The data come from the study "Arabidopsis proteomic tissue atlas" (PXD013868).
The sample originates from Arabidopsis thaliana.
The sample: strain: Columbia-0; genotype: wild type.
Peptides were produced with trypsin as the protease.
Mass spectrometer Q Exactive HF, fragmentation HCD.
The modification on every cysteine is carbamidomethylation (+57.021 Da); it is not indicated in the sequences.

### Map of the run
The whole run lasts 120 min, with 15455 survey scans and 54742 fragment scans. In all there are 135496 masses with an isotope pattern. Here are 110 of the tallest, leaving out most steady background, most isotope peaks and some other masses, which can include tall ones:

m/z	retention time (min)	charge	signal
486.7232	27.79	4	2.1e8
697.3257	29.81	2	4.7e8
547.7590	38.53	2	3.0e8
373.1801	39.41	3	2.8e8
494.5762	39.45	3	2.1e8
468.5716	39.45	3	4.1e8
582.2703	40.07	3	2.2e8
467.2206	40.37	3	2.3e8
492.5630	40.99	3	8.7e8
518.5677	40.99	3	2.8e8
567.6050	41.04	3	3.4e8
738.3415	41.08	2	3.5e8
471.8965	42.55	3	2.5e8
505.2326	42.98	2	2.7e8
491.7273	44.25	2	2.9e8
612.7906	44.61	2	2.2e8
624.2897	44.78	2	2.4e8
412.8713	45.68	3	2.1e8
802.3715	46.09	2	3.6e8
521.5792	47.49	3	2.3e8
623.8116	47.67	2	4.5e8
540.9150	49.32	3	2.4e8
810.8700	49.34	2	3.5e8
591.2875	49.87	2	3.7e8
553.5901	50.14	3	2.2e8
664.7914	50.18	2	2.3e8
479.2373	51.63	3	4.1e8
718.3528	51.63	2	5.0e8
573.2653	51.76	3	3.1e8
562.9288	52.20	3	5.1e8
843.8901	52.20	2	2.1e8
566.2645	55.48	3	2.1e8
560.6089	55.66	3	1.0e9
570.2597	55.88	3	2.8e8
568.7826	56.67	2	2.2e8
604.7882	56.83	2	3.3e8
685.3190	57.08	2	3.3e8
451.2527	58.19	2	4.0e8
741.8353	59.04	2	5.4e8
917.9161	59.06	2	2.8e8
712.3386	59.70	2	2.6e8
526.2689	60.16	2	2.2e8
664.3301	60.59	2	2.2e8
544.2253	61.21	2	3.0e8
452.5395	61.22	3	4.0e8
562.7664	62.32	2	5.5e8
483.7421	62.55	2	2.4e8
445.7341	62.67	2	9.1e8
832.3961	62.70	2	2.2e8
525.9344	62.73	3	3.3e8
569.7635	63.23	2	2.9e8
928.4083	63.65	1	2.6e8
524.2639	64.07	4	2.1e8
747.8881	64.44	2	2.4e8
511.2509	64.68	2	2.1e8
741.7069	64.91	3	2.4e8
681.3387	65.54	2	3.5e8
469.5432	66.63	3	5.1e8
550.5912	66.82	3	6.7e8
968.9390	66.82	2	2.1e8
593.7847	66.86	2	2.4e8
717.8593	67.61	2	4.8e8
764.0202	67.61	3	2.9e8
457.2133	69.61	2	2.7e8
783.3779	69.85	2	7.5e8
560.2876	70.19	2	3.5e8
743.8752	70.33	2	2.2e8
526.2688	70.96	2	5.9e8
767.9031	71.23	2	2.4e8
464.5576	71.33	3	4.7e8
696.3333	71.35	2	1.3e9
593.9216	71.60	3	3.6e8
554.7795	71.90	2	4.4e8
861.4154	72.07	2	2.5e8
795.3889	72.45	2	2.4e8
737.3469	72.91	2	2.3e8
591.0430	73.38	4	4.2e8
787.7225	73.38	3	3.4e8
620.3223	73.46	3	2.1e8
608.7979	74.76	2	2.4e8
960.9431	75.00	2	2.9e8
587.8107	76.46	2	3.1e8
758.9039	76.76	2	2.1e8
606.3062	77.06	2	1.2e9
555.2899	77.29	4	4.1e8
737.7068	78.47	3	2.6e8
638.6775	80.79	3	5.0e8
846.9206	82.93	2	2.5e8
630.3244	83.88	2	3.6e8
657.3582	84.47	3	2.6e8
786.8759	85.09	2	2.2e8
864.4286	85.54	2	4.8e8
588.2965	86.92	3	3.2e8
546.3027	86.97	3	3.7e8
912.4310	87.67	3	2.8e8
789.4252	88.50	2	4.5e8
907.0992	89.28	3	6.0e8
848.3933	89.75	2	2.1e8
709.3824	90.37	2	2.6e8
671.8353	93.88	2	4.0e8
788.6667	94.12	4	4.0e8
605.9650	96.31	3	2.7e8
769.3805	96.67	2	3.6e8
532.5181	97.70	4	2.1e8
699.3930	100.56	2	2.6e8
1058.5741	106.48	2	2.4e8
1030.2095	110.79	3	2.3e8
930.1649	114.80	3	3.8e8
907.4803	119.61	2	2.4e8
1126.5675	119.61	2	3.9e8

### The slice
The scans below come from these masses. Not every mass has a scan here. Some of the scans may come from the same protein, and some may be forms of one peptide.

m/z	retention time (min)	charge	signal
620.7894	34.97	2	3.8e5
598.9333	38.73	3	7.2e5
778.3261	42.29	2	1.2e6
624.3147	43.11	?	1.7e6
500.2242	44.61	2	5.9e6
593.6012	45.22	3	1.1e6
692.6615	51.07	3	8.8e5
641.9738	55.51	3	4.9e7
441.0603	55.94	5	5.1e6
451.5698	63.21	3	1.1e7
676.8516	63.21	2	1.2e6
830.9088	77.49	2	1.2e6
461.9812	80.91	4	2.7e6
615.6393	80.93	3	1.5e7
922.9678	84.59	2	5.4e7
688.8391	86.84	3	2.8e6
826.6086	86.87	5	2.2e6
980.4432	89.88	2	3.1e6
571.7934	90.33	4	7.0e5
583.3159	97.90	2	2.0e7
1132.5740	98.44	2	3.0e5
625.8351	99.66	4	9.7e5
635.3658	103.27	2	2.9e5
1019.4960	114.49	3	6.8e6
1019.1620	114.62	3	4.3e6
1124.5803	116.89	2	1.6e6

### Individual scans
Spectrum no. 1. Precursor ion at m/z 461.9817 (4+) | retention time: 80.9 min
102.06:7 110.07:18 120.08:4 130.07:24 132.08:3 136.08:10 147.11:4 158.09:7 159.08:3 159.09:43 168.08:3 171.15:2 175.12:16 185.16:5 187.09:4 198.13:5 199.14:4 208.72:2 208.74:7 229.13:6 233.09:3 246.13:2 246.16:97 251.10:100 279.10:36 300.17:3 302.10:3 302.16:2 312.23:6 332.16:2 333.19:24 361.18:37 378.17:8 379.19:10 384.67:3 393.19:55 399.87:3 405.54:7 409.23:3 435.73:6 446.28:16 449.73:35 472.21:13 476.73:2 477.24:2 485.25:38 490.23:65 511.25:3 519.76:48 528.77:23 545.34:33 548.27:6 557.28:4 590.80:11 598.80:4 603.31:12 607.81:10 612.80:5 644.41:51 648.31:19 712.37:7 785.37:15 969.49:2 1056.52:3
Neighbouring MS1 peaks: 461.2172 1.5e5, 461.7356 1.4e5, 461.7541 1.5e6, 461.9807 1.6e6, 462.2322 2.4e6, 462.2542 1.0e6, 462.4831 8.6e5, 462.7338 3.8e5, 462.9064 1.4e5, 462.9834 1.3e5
Top candidate: RETFNHLASWLEDAR
Estimated confidence: 99%
Lower-ranked matches: none found
From: Ras-related protein RABB1b (RABB1B, Q38922) (or a close relative)
Labelled peaks:
  102.06 imm. E
  110.07 imm. H
  120.08 imm. F
  158.09 y(1)-NH3
  159.08 AS internal
  159.09 imm. W
  175.12 y(1)
  229.13 y(2)-NH3
  246.16 y(2)
  300.17 WL internal
  302.16 y(5)^2
  361.18 y(3)
  384.67 b(6)-NH3^2
  393.19 b(6)^2
  399.87 y(10)^3
  449.73 b(7)^2
  472.21 y(4)-H2O
  476.73 b(8)-NH3^2
  477.24 b(8)-NH3^2 13C
  485.25 b(8)^2
  490.23 y(4)
  519.76 b(9)-H2O^2
  528.77 b(9)^2
  603.31 y(5)
  612.80 b(10)-H2O^2
  648.31 b(5)
  785.37 b(6)
  969.49 b(8)
  1056.52 b(9)
Apparently also in the isolation window: DYVVLWK (2+), giving y(1) 147.11, b(2) 279.10, y(2) 333.19, b(3) 378.17, y(3) 446.28, y(4) 545.34, y(5) 644.41

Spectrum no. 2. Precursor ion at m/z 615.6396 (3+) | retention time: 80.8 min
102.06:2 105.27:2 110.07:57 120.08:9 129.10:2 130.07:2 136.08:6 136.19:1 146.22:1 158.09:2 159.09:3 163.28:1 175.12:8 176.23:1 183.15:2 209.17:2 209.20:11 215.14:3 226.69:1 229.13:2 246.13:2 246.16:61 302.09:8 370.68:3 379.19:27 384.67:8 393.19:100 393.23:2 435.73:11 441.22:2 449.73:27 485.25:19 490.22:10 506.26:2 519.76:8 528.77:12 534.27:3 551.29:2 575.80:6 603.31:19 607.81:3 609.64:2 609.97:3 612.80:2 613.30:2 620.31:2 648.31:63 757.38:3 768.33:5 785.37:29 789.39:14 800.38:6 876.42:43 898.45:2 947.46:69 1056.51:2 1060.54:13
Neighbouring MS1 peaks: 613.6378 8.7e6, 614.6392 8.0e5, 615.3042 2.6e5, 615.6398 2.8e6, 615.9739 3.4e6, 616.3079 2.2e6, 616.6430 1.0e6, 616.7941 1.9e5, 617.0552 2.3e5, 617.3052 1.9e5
Same neutral mass as scan 1, in a different charge state and at about the same time. Shared peaks include that scan's b(6)^2, b(7)^2, b(8)^2, b(9)^2, y(1), y(2), y(4) and y(5).
Top candidate: RETFNHLASWLEDAR
Estimated confidence: 99%
Lower-ranked matches: none found
From: Ras-related protein RABB1b (RABB1B, Q38922) (or a close relative)
Labelled peaks:
  102.06 imm. E
  110.07 imm. H
  120.08 imm. F
  158.09 y(1)-NH3
  159.09 imm. W
  175.12 y(1)
  229.13 y(2)-NH3
  246.16 y(2)
  384.67 b(6)-NH3^2
  393.19 b(6)^2
  441.22 b(7)-NH3^2
  449.73 b(7)^2
  485.25 b(8)^2
  490.22 y(4)
  519.76 b(9)-H2O^2
  528.77 b(9)^2
  534.27 b(4)
  603.31 y(5)
  609.64 precursor-H2O^3
  609.97 precursor-NH3^3
  612.80 b(10)-H2O^2
  613.30 b(10)-H2O^2 13C
  620.31 a(5)
  648.31 b(5)
  757.38 a(6)
  768.33 b(6)-NH3
  785.37 b(6)
  789.39 y(6)
  800.38 b(13)^2
  876.42 y(7)
  898.45 b(7)
  947.46 y(8)
  1060.54 y(9)

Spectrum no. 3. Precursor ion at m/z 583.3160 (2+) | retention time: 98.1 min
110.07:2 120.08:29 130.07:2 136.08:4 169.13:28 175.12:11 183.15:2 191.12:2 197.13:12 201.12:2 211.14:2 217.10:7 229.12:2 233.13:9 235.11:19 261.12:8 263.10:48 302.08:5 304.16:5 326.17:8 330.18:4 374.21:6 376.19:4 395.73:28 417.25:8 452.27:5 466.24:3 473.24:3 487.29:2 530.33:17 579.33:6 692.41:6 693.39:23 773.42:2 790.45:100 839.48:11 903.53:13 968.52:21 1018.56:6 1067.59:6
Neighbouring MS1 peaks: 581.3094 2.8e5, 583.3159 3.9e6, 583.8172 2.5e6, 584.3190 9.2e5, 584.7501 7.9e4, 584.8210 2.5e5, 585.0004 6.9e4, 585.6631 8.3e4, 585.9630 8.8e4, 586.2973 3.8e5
Top candidate: FDLPYLIER
Estimated confidence: 99%
Lower-ranked matches: none found
From: DNA polymerase delta catalytic subunit (POLD1, Q9LVN7)
Labelled peaks:
  120.08 imm. F
  136.08 imm. Y
  175.12 y(1)
  183.15 LP-CO internal
  201.12 DL-CO internal
  211.14 LP internal
  229.12 DL internal
  233.13 PY-CO internal
  235.11 a(2)
  261.12 PY internal
  263.10 b(2)
  304.16 y(2)
  326.17 DLP internal
  374.21 LPY internal
  376.19 b(3)
  395.73 y(6)^2
  417.25 y(3)
  452.27 y(7)^2
  473.24 b(4)
  487.29 LPYL internal
  530.33 y(4)
  693.39 y(5)
  773.42 y(6)-NH3
  790.45 y(6)
  903.53 y(7)
  1018.56 y(8)

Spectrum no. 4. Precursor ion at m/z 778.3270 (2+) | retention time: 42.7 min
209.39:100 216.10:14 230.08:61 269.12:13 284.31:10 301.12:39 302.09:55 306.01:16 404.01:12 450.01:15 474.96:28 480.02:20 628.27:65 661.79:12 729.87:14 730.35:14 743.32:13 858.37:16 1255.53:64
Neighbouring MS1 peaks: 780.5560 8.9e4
Top candidate: QCSKGHDCYICK
Estimated confidence: 60%
Lower-ranked matches: none found
From: CCHC-type domain-containing protein (AN1_LOCUS14673, A0A654FI58), if the peptide is right
Labelled peaks:
  743.32 y(5)

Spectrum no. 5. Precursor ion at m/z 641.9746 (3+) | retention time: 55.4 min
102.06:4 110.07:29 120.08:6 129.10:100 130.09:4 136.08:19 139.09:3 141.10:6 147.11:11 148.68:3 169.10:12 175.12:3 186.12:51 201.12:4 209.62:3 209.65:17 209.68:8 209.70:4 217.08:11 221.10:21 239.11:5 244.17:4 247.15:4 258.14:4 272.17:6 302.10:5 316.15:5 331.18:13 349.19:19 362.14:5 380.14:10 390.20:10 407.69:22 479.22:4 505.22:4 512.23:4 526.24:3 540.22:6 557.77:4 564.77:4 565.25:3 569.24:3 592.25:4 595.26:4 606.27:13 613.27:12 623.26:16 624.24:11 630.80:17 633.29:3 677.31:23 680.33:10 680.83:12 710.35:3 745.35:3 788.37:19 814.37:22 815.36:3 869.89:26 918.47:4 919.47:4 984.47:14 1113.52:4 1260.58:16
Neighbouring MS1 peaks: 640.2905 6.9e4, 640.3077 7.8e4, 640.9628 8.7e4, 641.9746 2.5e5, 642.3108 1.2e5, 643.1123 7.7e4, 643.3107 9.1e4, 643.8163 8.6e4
Top candidate: GKYSEVFEGIHATDNEK
Estimated confidence: 99%
Lower-ranked matches: none found
From: Casein kinase II subunit alpha-4, chloroplastic (CKA4, O64816)
Labelled peaks:
  102.06 imm. E
  110.07 imm. H
  120.08 imm. F
  129.10 y(1)-H2O
  130.09 y(1)-NH3
  136.08 imm. Y
  147.11 y(1)
  169.10 b(2)-NH3
  186.12 b(2)
  217.08 SE internal
  247.15 VF internal
  258.14 y(2)-H2O
  316.15 SEV internal
  331.18 b(3)-H2O
  349.19 b(3)
  362.14 YSE-H2O internal
  380.14 YSE internal
  390.20 y(3)
  407.69 y(7)^2
  505.22 y(4)
  606.27 y(5)
  630.80 y(11)^2
  677.31 y(6)
  680.33 y(12)^2
  680.83 y(12)^2 13C
  710.35 b(13)^2
  788.37 y(14)^2
  814.37 y(7)
  869.89 y(15)^2
  984.47 y(9)
  1113.52 y(10)
  1260.58 y(11)

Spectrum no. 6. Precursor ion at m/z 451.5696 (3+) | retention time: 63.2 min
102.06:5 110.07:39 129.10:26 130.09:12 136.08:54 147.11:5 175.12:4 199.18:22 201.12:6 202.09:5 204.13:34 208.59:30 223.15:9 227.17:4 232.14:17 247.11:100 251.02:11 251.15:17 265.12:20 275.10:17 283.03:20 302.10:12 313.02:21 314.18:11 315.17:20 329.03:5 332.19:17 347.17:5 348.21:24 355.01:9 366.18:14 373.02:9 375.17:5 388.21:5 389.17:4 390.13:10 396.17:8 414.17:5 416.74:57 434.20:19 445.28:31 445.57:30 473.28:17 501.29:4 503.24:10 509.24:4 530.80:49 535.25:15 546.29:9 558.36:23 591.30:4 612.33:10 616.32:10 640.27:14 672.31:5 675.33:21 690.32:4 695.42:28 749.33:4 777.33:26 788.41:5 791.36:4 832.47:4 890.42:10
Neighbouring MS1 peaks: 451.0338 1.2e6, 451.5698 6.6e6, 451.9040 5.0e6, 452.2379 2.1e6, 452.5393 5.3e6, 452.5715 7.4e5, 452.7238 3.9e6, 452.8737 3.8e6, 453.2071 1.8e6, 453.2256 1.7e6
Top candidate: EYDLHHILQGK
Estimated confidence: 99%
Lower-ranked matches: none found
From: Protein CHROMATIN REMODELING 24 (CHR24, Q8W103)
Labelled peaks:
  102.06 a(1)
  110.07 imm. H
  129.10 y(1)-H2O
  130.09 y(1)-NH3
  136.08 imm. Y
  147.11 y(1)
  199.18 IL-CO internal
  204.13 y(2)
  223.15 LH-CO internal
  227.17 IL internal
  251.15 LH internal
  265.12 a(2)
  275.10 b(2)-H2O
  314.18 y(3)-H2O
  315.17 y(3)-NH3
  332.19 y(3)
  348.21 y(6)^2
  366.18 DLH internal
  388.21 LHH internal
  389.17 b(6)-H2O^2
  390.13 b(3)-H2O
  416.74 y(7)^2
  445.28 y(4)
  445.57 precursor-H2O^3
  473.28 y(8)^2
  501.29 LHHI internal
  503.24 DLHH internal
  530.80 y(9)^2
  558.36 y(5)
  612.33 y(10)^2
  640.27 b(5)-H2O
  695.42 y(6)
  777.33 b(6)-H2O
  832.47 y(7)
  890.42 b(7)-H2O

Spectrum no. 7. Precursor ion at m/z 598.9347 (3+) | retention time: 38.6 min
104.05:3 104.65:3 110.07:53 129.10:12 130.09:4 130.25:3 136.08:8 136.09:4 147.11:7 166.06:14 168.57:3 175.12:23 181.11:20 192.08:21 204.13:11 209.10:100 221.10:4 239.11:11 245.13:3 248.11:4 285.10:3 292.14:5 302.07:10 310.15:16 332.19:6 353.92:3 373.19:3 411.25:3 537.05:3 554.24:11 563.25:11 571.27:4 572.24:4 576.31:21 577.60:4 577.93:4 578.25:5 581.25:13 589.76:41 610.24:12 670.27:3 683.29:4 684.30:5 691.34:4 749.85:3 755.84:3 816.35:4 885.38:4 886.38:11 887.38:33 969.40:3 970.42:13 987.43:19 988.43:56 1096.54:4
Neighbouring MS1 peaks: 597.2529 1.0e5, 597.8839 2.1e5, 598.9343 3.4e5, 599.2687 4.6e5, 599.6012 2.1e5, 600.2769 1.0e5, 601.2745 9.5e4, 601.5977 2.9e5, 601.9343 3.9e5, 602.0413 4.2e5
Top candidate: HM(+15.99)GEEVGPNHDPFGAGK
Estimated confidence: 90%
Lower-ranked matches: none found
From: AT4g02720/T10P11_1 (MAS2, Q8S9I4)
Labelled peaks:
  104.05 imm. M
  110.07 imm. H
  129.10 y(1)-H2O
  130.09 y(1)-NH3
  147.11 y(1)
  204.13 y(2)
  221.10 b(2)-CH4SO
  285.10 b(2)
  332.19 y(4)
  373.19 PFGA internal
  576.31 y(6)
  577.60 precursor-CH4SO^3
  610.24 b(11)^2
  691.34 y(7)

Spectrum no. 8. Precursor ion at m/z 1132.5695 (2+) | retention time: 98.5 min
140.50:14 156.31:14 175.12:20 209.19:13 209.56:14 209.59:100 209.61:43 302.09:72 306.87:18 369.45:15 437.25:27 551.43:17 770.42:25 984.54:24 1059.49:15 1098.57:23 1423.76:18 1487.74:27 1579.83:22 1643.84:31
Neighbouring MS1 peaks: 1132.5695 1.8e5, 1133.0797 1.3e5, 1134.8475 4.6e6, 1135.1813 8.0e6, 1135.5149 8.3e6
Top candidate: LSN(+0.98)AAYGVEM(+15.99)LNTIGYIYVR
Estimated confidence: 60%
Lower-ranked matches: LSNAAYGVEM(+15.99)LNTIGYIYVR selected as M+1 (confidence 30%)
Deamidation and a 13C precursor both add about 1 Da.
From: DNAJ heat shock N-terminal domain-containing protein (At1g21080, F4HWD5)
Labelled peaks under the best match:
  175.12 y(1)
  437.25 y(3)
  770.42 y(6)
  984.54 y(8)
  1423.76 y(12)-CH4SO
  1487.74 y(12)
  1643.84 y(14)

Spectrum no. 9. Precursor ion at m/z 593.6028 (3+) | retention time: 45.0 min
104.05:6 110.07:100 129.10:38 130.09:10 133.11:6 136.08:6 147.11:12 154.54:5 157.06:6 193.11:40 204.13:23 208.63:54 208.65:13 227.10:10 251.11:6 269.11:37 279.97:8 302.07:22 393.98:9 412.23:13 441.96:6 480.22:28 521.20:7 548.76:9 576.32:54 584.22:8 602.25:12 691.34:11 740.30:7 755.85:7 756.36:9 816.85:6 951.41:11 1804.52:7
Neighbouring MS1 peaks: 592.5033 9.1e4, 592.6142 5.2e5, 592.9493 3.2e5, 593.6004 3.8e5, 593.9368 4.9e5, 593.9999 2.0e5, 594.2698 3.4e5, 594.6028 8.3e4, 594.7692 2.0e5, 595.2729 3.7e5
Against scan 7, this peptide measures about 16.00 Da lighter. Recurring here: scan 7's y(1), y(2), y(6) and y(7). Shifted by that mass, divided by the ion's charge: scan 7's b(2) to 269.11, b(11)^2 to 602.25.
Top candidate: HMGEEVGPNHDPFGAGK
Estimated confidence: 99%
Lower-ranked matches: none found
From: AT4g02720/T10P11_1 (MAS2, Q8S9I4)
Labelled peaks:
  104.05 imm. M
  110.07 imm. H
  129.10 y(1)-H2O
  130.09 y(1)-NH3
  147.11 y(1)
  204.13 y(2)
  269.11 b(2)
  548.76 y(11)^2
  576.32 y(6)
  584.22 b(5)
  602.25 b(11)^2
  691.34 y(7)
  740.30 b(7)
  755.85 y(15)^2
  756.36 y(15)^2 13C
  816.85 b(16)^2
  951.41 b(9)

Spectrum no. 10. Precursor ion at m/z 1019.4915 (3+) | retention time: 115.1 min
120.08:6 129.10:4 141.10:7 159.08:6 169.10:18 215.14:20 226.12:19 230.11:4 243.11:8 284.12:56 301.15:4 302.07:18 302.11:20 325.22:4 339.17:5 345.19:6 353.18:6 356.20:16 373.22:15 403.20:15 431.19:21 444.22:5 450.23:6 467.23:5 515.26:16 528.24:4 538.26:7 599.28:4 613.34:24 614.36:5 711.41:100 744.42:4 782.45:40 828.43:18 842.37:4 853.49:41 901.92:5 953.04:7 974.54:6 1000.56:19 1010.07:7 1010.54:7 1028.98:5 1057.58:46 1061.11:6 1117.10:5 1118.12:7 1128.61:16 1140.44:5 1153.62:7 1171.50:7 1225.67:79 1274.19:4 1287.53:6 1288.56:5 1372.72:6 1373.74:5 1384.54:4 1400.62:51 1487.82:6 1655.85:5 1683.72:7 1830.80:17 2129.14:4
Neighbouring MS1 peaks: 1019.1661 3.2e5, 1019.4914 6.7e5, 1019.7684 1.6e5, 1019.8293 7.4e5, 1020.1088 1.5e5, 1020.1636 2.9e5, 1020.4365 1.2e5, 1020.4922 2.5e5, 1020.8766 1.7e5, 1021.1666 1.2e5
Top candidate: SAAGSDDVWNHFLPADFPAGFAAPAGLPTR selected as M+1
Estimated confidence: 90%
Lower-ranked matches: none found
From: F-box protein PP2-B11 (PP2B11, Q949S5)
Labelled peaks:
  120.08 imm. F
  141.10 PA-CO internal
  159.08 b(2)
  169.10 PA internal
  226.12 PAG internal
  230.11 b(3)
  284.12 PAD internal
  356.20 y(3)-NH3
  373.22 y(3)
  431.19 PADF internal
  444.22 PAGFA internal
  515.26 PAGFAA internal
  528.24 PADFP internal
  599.28 PADFPA internal
  613.34 y(13)^2
  614.36 y(6)
  711.41 y(7)
  782.45 y(8)
  828.43 y(17)^2
  842.37 b(16)^2
  853.49 y(9)
  1000.56 y(10)
  1057.58 y(11)
  1128.61 y(12)
  1225.67 y(13)
  1287.53 b(12)
  1372.72 y(14)
  1400.62 b(13)
  1655.85 y(17)
  1683.72 b(16)
  1830.80 b(17)

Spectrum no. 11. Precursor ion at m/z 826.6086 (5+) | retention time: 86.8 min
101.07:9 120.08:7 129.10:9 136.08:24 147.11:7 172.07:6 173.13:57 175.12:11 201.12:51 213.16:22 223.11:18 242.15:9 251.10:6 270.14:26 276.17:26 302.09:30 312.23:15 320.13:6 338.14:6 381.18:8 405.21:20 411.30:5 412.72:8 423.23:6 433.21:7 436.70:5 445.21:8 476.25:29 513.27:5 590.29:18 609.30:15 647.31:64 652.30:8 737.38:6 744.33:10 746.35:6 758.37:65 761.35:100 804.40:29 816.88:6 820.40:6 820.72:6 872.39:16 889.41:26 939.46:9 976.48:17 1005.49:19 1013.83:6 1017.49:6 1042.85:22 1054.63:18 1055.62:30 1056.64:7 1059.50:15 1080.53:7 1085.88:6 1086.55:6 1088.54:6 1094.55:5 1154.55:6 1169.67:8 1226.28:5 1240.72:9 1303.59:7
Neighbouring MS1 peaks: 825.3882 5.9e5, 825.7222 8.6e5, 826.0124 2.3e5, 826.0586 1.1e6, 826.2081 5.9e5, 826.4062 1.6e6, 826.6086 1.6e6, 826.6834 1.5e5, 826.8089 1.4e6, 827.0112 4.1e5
Top candidate: LSSYSLNSVSAHFLSEQKEDVHHSIITDLQNGNAETR selected as M+2
Estimated confidence: 80%
Lower-ranked matches: LSSYSLN(+0.98)SVSAHFLSEQKEDVHHSIITDLQNGNAETR selected as M+1 (confidence 5%)
Deamidation and a 13C precursor both add about 1 Da.
From: DNA polymerase delta catalytic subunit (POLD1, Q9LVN7)
Labelled peaks under the best match:
  101.07 imm. Q
  120.08 imm. F
  136.08 imm. Y
  172.07 NG internal
  173.13 a(2)
  175.12 y(1)
  201.12 b(2)
  223.11 SY-CO internal
  242.15 LQ internal
  251.10 SY internal
  270.14 b(3)-H2O
  276.17 y(2)
  338.14 SSY internal
  381.18 y(7)^2
  405.21 y(3)
  433.21 b(4)-H2O
  436.70 y(8)-NH3^2
  445.21 y(8)^2
  476.25 y(4)
  590.29 y(5)
  647.31 y(6)
  744.33 y(7)-NH3
  761.35 y(7)
  820.40 b(22)^3
  872.39 y(8)-NH3
  889.41 y(8)
  1059.50 y(28)^3
  1226.28 y(33)^3

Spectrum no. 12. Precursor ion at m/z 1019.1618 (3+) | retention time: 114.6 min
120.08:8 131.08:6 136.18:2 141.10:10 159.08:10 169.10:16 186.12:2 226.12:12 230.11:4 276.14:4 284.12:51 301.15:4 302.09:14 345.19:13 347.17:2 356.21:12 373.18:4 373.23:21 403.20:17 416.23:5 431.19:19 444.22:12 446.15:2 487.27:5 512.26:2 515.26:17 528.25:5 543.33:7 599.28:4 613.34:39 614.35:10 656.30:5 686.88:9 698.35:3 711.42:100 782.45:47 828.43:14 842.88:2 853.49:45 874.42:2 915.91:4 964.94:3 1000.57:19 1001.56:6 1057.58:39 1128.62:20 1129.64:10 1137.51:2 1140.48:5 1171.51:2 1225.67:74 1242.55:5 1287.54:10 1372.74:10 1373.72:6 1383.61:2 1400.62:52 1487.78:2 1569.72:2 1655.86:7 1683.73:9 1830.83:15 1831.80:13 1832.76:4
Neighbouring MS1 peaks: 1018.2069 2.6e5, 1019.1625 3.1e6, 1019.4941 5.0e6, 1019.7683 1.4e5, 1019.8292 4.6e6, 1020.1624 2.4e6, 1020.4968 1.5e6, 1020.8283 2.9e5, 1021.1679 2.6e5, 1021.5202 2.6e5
Top candidate: SAAGSDDVWNHFLPADFPAGFAAPAGLPTR
Estimated confidence: 99%
Lower-ranked matches: none found
From: F-box protein PP2-B11 (PP2B11, Q949S5)
Labelled peaks:
  120.08 imm. F
  131.08 a(2)
  141.10 PA-CO internal
  159.08 b(2)
  169.10 PA internal
  226.12 PAG internal
  230.11 b(3)
  276.14 AGF internal
  284.12 PAD internal
  347.17 AGFA internal
  356.21 y(7)^2
  431.19 PADF internal
  444.22 PAGFA internal
  512.26 NHFL internal
  515.26 PAGFAA internal
  528.25 PADFP internal
  543.33 y(5)
  599.28 PADFPA internal
  613.34 y(13)^2
  686.88 y(14)^2
  711.42 y(7)
  782.45 y(8)
  828.43 y(17)^2
  853.49 y(9)
  915.91 b(17)^2
  1000.57 y(10)
  1057.58 y(11)
  1128.62 y(12)
  1137.51 b(22)^2
  1140.48 b(11)
  1225.67 y(13)
  1287.54 b(12)
  1372.74 y(14)
  1383.61 b(13)-NH3
  1400.62 b(13)
  1487.78 y(15)
  1655.86 y(17)
  1683.73 b(16)

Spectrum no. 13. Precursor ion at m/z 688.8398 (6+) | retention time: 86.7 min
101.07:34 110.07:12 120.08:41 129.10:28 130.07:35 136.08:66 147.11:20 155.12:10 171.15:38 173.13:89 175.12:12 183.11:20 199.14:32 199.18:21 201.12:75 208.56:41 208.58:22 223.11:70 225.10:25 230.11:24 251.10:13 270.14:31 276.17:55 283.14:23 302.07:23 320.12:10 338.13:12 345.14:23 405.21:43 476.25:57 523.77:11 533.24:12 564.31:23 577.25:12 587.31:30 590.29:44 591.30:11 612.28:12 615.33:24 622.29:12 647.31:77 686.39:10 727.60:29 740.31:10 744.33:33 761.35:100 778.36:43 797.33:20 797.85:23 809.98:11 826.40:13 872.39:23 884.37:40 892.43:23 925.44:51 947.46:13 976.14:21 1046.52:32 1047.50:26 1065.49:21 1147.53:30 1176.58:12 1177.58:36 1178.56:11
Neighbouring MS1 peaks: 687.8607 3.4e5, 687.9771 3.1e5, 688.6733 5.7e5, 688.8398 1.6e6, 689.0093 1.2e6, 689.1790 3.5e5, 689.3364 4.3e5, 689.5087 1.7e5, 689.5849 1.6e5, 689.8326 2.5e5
Top candidate: LSSYSLNSVSAHFLSEQKEDVHHSIITDLQNGNAETR selected as M+1
Estimated confidence: 45%
Lower-ranked matches: LSSYSLN(+0.98)SVSAHFLSEQKEDVHHSIITDLQNGNAETR (confidence 10%)
Deamidation and a 13C precursor both add about 1 Da.
From: DNA polymerase delta catalytic subunit (POLD1, Q9LVN7), if the peptide is right
Labelled peaks under the best match:
  101.07 imm. Q
  110.07 imm. H
  120.08 imm. F
  136.08 imm. Y
  173.13 a(2)
  175.12 y(1)
  183.11 b(2)-H2O
  201.12 b(2)
  223.11 SY-CO internal
  225.10 HS internal
  230.11 y(4)-NH3^2
  251.10 SY internal
  270.14 b(3)-H2O
  276.17 y(2)
  320.12 SSY-H2O internal
  338.13 SSY internal
  345.14 SEQ internal
  405.21 y(3)
  476.25 y(4)
  590.29 y(5)
  647.31 y(6)
  744.33 y(7)-NH3
  761.35 y(7)
  826.40 y(15)-NH3^2
  872.39 y(8)-NH3

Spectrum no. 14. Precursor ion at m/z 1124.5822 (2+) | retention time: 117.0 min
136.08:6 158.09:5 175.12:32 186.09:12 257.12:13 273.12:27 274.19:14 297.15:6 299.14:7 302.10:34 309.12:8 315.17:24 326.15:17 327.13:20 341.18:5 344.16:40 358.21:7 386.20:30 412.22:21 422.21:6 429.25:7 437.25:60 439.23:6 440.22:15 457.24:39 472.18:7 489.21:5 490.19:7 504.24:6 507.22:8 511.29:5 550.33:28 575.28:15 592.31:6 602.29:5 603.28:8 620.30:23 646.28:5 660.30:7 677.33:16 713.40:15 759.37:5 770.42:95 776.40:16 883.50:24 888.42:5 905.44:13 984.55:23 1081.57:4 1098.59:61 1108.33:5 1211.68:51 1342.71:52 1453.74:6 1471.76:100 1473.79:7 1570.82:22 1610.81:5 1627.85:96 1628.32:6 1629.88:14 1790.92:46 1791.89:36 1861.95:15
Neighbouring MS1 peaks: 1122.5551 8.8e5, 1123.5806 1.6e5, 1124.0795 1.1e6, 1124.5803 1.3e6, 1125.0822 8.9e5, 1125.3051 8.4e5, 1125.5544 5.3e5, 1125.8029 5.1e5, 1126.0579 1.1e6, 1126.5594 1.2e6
Top candidate: LSNAAYGVEMLNTIGYIYVR selected as M+1
Estimated confidence: 99%
Lower-ranked matches: none found
From: DNAJ heat shock N-terminal domain-containing protein (At1g21080, F4HWD5)
Labelled peaks:
  136.08 imm. Y
  158.09 y(1)-NH3
  175.12 y(1)
  186.09 NA internal
  257.12 NAA internal
  273.12 SNA internal
  274.19 y(2)
  297.15 b(3)-H2O
  315.17 b(3)
  344.16 SNAA internal
  358.21 a(4)
  386.20 b(4)
  429.25 a(5)
  437.25 y(3)
  439.23 b(5)-H2O
  440.22 b(5)-NH3
  457.24 b(5)
  550.33 y(4)
  592.31 a(6)
  602.29 b(6)-H2O
  603.28 b(6)-NH3
  620.30 b(6)
  660.30 b(7)-NH3
  677.33 b(7)
  713.40 y(5)
  759.37 b(8)-NH3
  770.42 y(6)
  776.40 b(8)
  883.50 y(7)
  888.42 b(9)-NH3
  905.44 b(9)
  984.55 y(8)
  1081.57 y(9)-NH3
  1098.59 y(9)
  1211.68 y(10)
  1342.71 y(11)
  1453.74 y(12)-H2O
  1471.76 y(12)
  1570.82 y(13)
  1610.81 y(14)-NH3
  1627.85 y(14)
  1790.92 y(15)
  1861.95 y(16)

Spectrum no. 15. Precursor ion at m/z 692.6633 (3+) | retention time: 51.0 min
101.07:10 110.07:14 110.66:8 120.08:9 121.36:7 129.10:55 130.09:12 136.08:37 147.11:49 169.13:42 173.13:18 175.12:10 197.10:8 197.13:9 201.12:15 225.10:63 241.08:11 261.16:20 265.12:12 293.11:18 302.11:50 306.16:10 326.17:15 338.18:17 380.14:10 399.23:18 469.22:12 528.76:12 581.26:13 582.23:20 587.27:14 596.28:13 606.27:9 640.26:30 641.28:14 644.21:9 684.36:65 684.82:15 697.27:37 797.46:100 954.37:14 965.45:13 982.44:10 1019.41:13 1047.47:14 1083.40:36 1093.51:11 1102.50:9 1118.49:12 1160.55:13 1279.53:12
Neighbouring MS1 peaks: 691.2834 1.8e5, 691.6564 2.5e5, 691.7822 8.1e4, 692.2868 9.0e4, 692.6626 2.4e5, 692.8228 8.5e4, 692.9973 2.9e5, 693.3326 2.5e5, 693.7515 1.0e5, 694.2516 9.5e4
Top candidate: KVQEAQLPVEEQDEM(+15.99)MR
Estimated confidence: 85%
Lower-ranked matches: KVQEAQLPVEEQDEMM(+15.99)R (confidence 10%)
The site of the modification is ambiguous.
From: non-specific serine/threonine protein kinase (MYH9.10, F4KFD4)
Labelled peaks under the best match:
  101.07 imm. Q
  175.12 y(1)
  306.16 y(2)
  326.17 PVE internal
  399.23 b(7)^2
  582.23 y(4)
  640.26 y(10)^2
  684.36 b(6)
  697.27 y(5)
  797.46 b(7)
  954.37 y(7)
  965.45 y(16)-H2O^2
  1019.41 y(8)-CH4SO
  1083.40 y(8)
  1279.53 y(10)

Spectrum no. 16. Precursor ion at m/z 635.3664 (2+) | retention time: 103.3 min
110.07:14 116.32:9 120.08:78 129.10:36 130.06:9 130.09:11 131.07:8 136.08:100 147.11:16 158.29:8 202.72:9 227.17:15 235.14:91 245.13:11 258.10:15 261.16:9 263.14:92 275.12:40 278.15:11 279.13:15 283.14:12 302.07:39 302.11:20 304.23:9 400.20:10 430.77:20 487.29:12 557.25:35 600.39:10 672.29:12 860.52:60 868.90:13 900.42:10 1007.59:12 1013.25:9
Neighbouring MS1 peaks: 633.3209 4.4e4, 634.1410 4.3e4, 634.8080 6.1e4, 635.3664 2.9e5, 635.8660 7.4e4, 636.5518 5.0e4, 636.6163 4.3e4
Top candidate: VYFPYLLINK
Estimated confidence: 70%
Lower-ranked matches: none found
From: DNA polymerase delta catalytic subunit (POLD1, Q9LVN7), if the peptide is right
Labelled peaks:
  120.08 imm. F
  129.10 y(1)-H2O
  130.09 y(1)-NH3
  136.08 imm. Y
  147.11 y(1)
  227.17 LL internal
  235.14 a(2)
  245.13 b(2)-H2O
  261.16 y(2)
  263.14 b(2)
  430.77 y(7)^2
  487.29 PYLL internal
  860.52 y(7)
  1007.59 y(8)

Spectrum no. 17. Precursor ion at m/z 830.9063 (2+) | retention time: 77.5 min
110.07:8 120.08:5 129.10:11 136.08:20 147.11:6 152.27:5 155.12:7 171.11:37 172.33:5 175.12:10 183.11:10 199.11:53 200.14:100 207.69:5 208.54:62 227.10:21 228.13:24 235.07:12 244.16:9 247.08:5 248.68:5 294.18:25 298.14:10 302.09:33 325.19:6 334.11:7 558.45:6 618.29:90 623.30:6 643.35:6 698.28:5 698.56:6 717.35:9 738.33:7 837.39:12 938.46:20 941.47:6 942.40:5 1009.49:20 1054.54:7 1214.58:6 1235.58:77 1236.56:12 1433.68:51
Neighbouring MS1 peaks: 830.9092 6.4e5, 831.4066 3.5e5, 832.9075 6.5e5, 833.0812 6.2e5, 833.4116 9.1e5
Top candidate: NIPTPEATVDDVDFK
Estimated confidence: 99%
Lower-ranked matches: none found
From: Desiccation-related protein At2g46140 (At2g46140, O82355)
Labelled peaks:
  120.08 imm. F
  129.10 y(1)-H2O
  147.11 y(1)
  171.11 PT-CO internal
  199.11 PT internal
  200.14 a(2)
  227.10 PE internal
  228.13 b(2)
  294.18 y(2)
  298.14 PEA internal
  325.19 b(3)
  618.29 y(11)^2
  623.30 y(5)
  717.35 y(13)^2
  738.33 y(6)
  837.39 y(7)
  938.46 y(8)
  1009.49 y(9)
  1235.58 y(11)
  1433.68 y(13)

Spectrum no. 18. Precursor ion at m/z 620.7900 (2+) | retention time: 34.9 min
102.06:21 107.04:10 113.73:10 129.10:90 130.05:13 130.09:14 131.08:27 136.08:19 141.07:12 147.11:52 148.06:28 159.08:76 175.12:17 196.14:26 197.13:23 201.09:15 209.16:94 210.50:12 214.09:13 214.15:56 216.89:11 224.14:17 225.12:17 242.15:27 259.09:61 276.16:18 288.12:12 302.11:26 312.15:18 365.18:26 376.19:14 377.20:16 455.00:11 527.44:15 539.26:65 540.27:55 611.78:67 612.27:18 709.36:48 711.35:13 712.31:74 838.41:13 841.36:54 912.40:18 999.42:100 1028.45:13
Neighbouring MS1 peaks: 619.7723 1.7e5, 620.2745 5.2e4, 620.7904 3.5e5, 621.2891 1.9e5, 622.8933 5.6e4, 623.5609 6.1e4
Top candidate: QLSAEGN(+0.98)YTEK
Estimated confidence: 98%
Lower-ranked matches: none found
From: DNAJ heat shock N-terminal domain-containing protein (At1g21080, F4HWD5)
Labelled peaks:
  102.06 imm. E
  129.10 y(1)-H2O
  130.09 y(1)-NH3
  131.08 SA-CO internal
  136.08 imm. Y
  141.07 SA-H2O internal
  147.11 y(1)
  159.08 SA internal
  201.09 AE internal
  214.15 a(2)
  224.14 b(2)-H2O
  225.12 b(2)-NH3
  242.15 b(2)
  276.16 y(2)
  288.12 SAE internal
  312.15 b(3)-NH3
  377.20 y(3)
  540.27 y(4)
  611.78 precursor-H2O^2
  612.27 precursor-NH3^2
  712.31 y(6)
  841.36 y(7)
  912.40 y(8)
  999.42 y(9)

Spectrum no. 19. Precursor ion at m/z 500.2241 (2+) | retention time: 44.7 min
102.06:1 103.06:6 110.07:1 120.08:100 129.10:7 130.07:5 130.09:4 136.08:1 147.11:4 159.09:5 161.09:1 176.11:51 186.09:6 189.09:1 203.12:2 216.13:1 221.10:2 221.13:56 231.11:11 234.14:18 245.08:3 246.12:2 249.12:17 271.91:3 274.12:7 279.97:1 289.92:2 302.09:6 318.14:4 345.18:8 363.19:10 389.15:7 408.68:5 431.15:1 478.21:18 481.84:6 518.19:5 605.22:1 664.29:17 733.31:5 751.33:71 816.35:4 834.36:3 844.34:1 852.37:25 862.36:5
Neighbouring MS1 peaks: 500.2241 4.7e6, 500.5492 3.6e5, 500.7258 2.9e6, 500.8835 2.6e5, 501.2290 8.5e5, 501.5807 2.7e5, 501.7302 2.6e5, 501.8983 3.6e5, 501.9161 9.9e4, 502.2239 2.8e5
Top candidate: FTSWDESK
Estimated confidence: 99%
Lower-ranked matches: none found
From: Protein CHROMATIN REMODELING 24 (CHR24, Q8W103)
Labelled peaks:
  102.06 imm. E
  120.08 imm. F
  129.10 y(1)-H2O
  130.09 y(1)-NH3
  147.11 y(1)
  159.09 imm. W
  161.09 TS-CO internal
  189.09 TS internal
  216.13 y(2)-H2O
  221.13 a(2)
  231.11 b(2)-H2O
  234.14 y(2)
  245.08 DE internal
  246.12 SW-CO internal
  249.12 b(2)
  274.12 SW internal
  318.14 b(3)-H2O
  345.18 y(3)-H2O
  363.19 y(3)
  389.15 SWD internal
  431.15 WDE internal
  478.21 y(4)
  518.19 SWDE internal
  664.29 y(5)
  733.31 y(6)-H2O
  751.33 y(6)
  834.36 y(7)-H2O
  852.37 y(7)

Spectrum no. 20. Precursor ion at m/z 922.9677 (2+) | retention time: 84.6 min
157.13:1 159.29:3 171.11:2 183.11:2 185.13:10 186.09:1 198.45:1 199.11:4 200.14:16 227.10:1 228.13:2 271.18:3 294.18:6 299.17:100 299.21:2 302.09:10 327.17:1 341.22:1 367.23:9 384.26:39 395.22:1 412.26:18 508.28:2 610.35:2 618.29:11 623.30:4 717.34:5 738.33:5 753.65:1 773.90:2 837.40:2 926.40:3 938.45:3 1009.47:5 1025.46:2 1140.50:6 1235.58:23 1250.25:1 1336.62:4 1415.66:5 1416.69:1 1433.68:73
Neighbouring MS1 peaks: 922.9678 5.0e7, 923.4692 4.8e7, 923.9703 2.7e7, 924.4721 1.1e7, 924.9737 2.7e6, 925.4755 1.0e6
Relative to scan 17, the neutral mass is about 184.12 Da heavier. Recurring here: scan 17's y(5), y(6), y(7), y(8), y(11), y(11)^2, y(13) and y(13)^2. Shifted by that mass: scan 17's b(2) to 412.26 (b(4) here).
Top candidate: LANIPTPEATVDDVDFK
Estimated confidence: 99%
Lower-ranked matches: none found
From: Desiccation-related protein At2g46140 (At2g46140, O82355)
Labelled peaks:
  157.13 a(2)
  171.11 PT-CO internal
  185.13 b(2)
  186.09 AN internal
  199.11 PT internal
  200.14 NI-CO internal
  227.10 PE internal
  228.13 NI internal
  271.18 a(3)
  294.18 y(2)
  299.17 b(3)
  384.26 a(4)
  395.22 b(4)-NH3
  412.26 b(4)
  508.28 y(4)
  610.35 b(6)
  618.29 y(11)^2
  623.30 y(5)
  717.34 y(13)^2
  738.33 y(6)
  837.40 y(7)
  938.45 y(8)
  1235.58 y(11)
  1336.62 y(12)
  1415.66 y(13)-H2O
  1433.68 y(13)

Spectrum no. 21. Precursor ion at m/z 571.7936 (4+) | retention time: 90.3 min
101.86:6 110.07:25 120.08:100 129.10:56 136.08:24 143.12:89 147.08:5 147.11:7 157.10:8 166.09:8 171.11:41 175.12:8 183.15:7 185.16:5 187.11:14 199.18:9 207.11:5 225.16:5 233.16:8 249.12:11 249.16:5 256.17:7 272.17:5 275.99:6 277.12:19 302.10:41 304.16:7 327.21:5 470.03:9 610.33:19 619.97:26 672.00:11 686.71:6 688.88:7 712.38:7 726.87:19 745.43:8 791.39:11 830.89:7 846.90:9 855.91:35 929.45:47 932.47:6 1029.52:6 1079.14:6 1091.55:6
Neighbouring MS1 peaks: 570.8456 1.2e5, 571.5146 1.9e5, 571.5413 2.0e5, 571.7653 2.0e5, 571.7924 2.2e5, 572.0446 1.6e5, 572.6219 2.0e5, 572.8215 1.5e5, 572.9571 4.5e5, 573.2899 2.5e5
Top candidate: GLVGVFEESFKETDKEEALR selected as M+1
Estimated confidence: 90%
Lower-ranked matches: none found
From: Chitin elicitor receptor kinase 1 (CERK1, A8R7E6)
Labelled peaks:
  120.08 imm. F
  129.10 VG-CO internal
  143.12 a(2)
  157.10 VG internal
  171.11 b(2)
  175.12 y(1)
  249.12 FE-CO internal
  256.17 VGV internal
  277.12 FE internal
  304.16 GVF internal
  327.21 b(4)
  619.97 y(15)^3
  672.00 y(17)^3
  726.87 y(12)^2
  745.43 y(6)
  791.39 y(13)^2
  846.90 y(14)-H2O^2
  855.91 y(14)^2
  929.45 y(15)^2

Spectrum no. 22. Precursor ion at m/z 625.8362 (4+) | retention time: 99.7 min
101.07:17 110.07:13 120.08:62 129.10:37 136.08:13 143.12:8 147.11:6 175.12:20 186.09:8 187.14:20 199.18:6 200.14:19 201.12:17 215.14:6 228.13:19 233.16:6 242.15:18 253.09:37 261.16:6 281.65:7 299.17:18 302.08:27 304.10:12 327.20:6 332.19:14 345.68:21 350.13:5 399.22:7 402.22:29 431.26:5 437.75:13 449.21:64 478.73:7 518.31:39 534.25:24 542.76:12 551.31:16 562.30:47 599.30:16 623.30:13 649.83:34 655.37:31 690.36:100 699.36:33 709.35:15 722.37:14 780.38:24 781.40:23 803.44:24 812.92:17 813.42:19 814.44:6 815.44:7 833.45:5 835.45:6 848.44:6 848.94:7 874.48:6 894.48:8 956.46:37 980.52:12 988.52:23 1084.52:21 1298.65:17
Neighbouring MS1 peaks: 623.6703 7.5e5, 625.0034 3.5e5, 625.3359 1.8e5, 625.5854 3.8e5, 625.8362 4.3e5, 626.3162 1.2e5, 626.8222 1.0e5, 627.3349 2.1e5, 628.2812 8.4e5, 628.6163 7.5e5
Top candidate: HDPVIQIANLVTLQGEDHPFVR selected as M+2
Estimated confidence: 99%
Lower-ranked matches: none found
From: DNA polymerase delta catalytic subunit (POLD1, Q9LVN7)
Labelled peaks:
  101.07 imm. Q
  110.07 imm. H
  120.08 imm. F
  175.12 y(1)
  186.09 AN internal
  187.14 TL-CO internal
  200.14 NL-CO internal
  201.12 VT internal
  215.14 TL internal
  228.13 NL internal
  242.15 IQ internal
  253.09 b(2)
  281.65 b(5)^2
  299.17 IAN internal
  327.20 NLV internal
  345.68 b(6)^2
  402.22 b(7)^2
  437.75 b(8)^2
  449.21 b(4)
  478.73 y(8)^2
  518.31 y(4)
  534.25 y(9)-NH3^2
  542.76 y(9)^2
  551.31 b(10)^2
  562.30 b(5)
  599.30 y(10)^2
  649.83 y(11)^2
  655.37 y(5)
  690.36 b(6)
  699.36 y(12)^2
  803.44 b(7)
  812.92 y(14)^2
  813.42 y(14)^2 13C
  848.44 y(15)^2
  848.94 y(15)^2 13C
  874.48 b(8)
  956.46 y(8)
  988.52 b(9)
  1084.52 y(9)
  1298.65 y(11)

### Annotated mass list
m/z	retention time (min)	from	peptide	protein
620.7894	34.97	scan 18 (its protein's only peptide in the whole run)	QLSAEGN(+0.98)YTEK	DNAJ heat shock N-terminal domain-containing protein (F4HWD5) (rests on one peptide)
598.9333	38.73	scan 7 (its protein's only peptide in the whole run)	HM(+15.99)GEEVGPNHDPFGAGK	MAS2 (rests on one peptide)
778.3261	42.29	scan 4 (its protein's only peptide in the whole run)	QCSKGHDCYICK (uncertain)	CCHC-type domain-containing protein (A0A654FI58), if the peptide is right (rests on one peptide)
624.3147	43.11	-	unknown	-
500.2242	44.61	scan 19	FTSWDESK	CHR24
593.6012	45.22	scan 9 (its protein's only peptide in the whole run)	HMGEEVGPNHDPFGAGK	MAS2 (rests on one peptide)
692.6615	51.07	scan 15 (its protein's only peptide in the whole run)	KVQEAQLPVEEQDEM(+15.99)MR (site uncertain)	MYH9.10 (rests on one peptide)
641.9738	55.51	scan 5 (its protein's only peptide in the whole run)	GKYSEVFEGIHATDNEK	CKA4 (rests on one peptide)
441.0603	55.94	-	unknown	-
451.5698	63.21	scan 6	EYDLHHILQGK	CHR24
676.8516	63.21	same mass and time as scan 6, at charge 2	EYDLHHILQGK	CHR24
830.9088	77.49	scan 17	NIPTPEATVDDVDFK	At2g46140
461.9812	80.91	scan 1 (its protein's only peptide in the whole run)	RETFNHLASWLEDAR	RABB1B (or a close relative) (rests on one peptide)
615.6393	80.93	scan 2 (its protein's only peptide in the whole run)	RETFNHLASWLEDAR	RABB1B (or a close relative) (rests on one peptide)
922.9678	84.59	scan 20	LANIPTPEATVDDVDFK	At2g46140
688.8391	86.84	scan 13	LSSYSLNSVSAHFLSEQKEDVHHSIITDLQNGNAETR selected as M+1 (only a guess)	POLD1, if the peptide is right
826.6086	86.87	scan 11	LSSYSLNSVSAHFLSEQKEDVHHSIITDLQNGNAETR selected as M+2 (uncertain)	POLD1
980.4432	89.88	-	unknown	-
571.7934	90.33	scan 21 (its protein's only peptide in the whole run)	GLVGVFEESFKETDKEEALR selected as M+1	CERK1 (rests on one peptide)
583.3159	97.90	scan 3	FDLPYLIER	POLD1
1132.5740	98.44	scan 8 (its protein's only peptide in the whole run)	LSN(+0.98)AAYGVEM(+15.99)LNTIGYIYVR (uncertain)	DNAJ heat shock N-terminal domain-containing protein (F4HWD5) (rests on one peptide)
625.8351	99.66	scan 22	HDPVIQIANLVTLQGEDHPFVR selected as M+2	POLD1
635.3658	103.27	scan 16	VYFPYLLINK (uncertain)	POLD1, if the peptide is right
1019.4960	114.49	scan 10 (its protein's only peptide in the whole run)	SAAGSDDVWNHFLPADFPAGFAAPAGLPTR selected as M+1	PP2B11 (rests on one peptide)
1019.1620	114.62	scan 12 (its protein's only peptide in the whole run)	SAAGSDDVWNHFLPADFPAGFAAPAGLPTR	PP2B11 (rests on one peptide)
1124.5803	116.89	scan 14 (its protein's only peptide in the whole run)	LSNAAYGVEMLNTIGYIYVR selected as M+1	DNAJ heat shock N-terminal domain-containing protein (F4HWD5) (rests on one peptide)

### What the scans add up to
- Scans 3, 11 and 22: 3 peptides of DNA polymerase delta catalytic subunit (POLD1, Q9LVN7). These scans cover residues 327-348, 397-405 and 465-501 of its 1095 residues. Scans 13 and 16 may belong here too.
- Scans 6 and 19: 2 peptides of Protein CHROMATIN REMODELING 24 (CHR24, Q8W103). These scans cover residues 97-104 and 465-475 of its 1090 residues.
- Scans 8, 14 and 18: 2 peptides of DNAJ heat shock N-terminal domain-containing protein (At1g21080, F4HWD5). These scans cover residues 168-187 and 239-249 of its 400 residues.
- Scans 17 and 20: 2 peptides of Desiccation-related protein At2g46140 (At2g46140, O82355). These scans cover residues 31-47 of its 166 residues.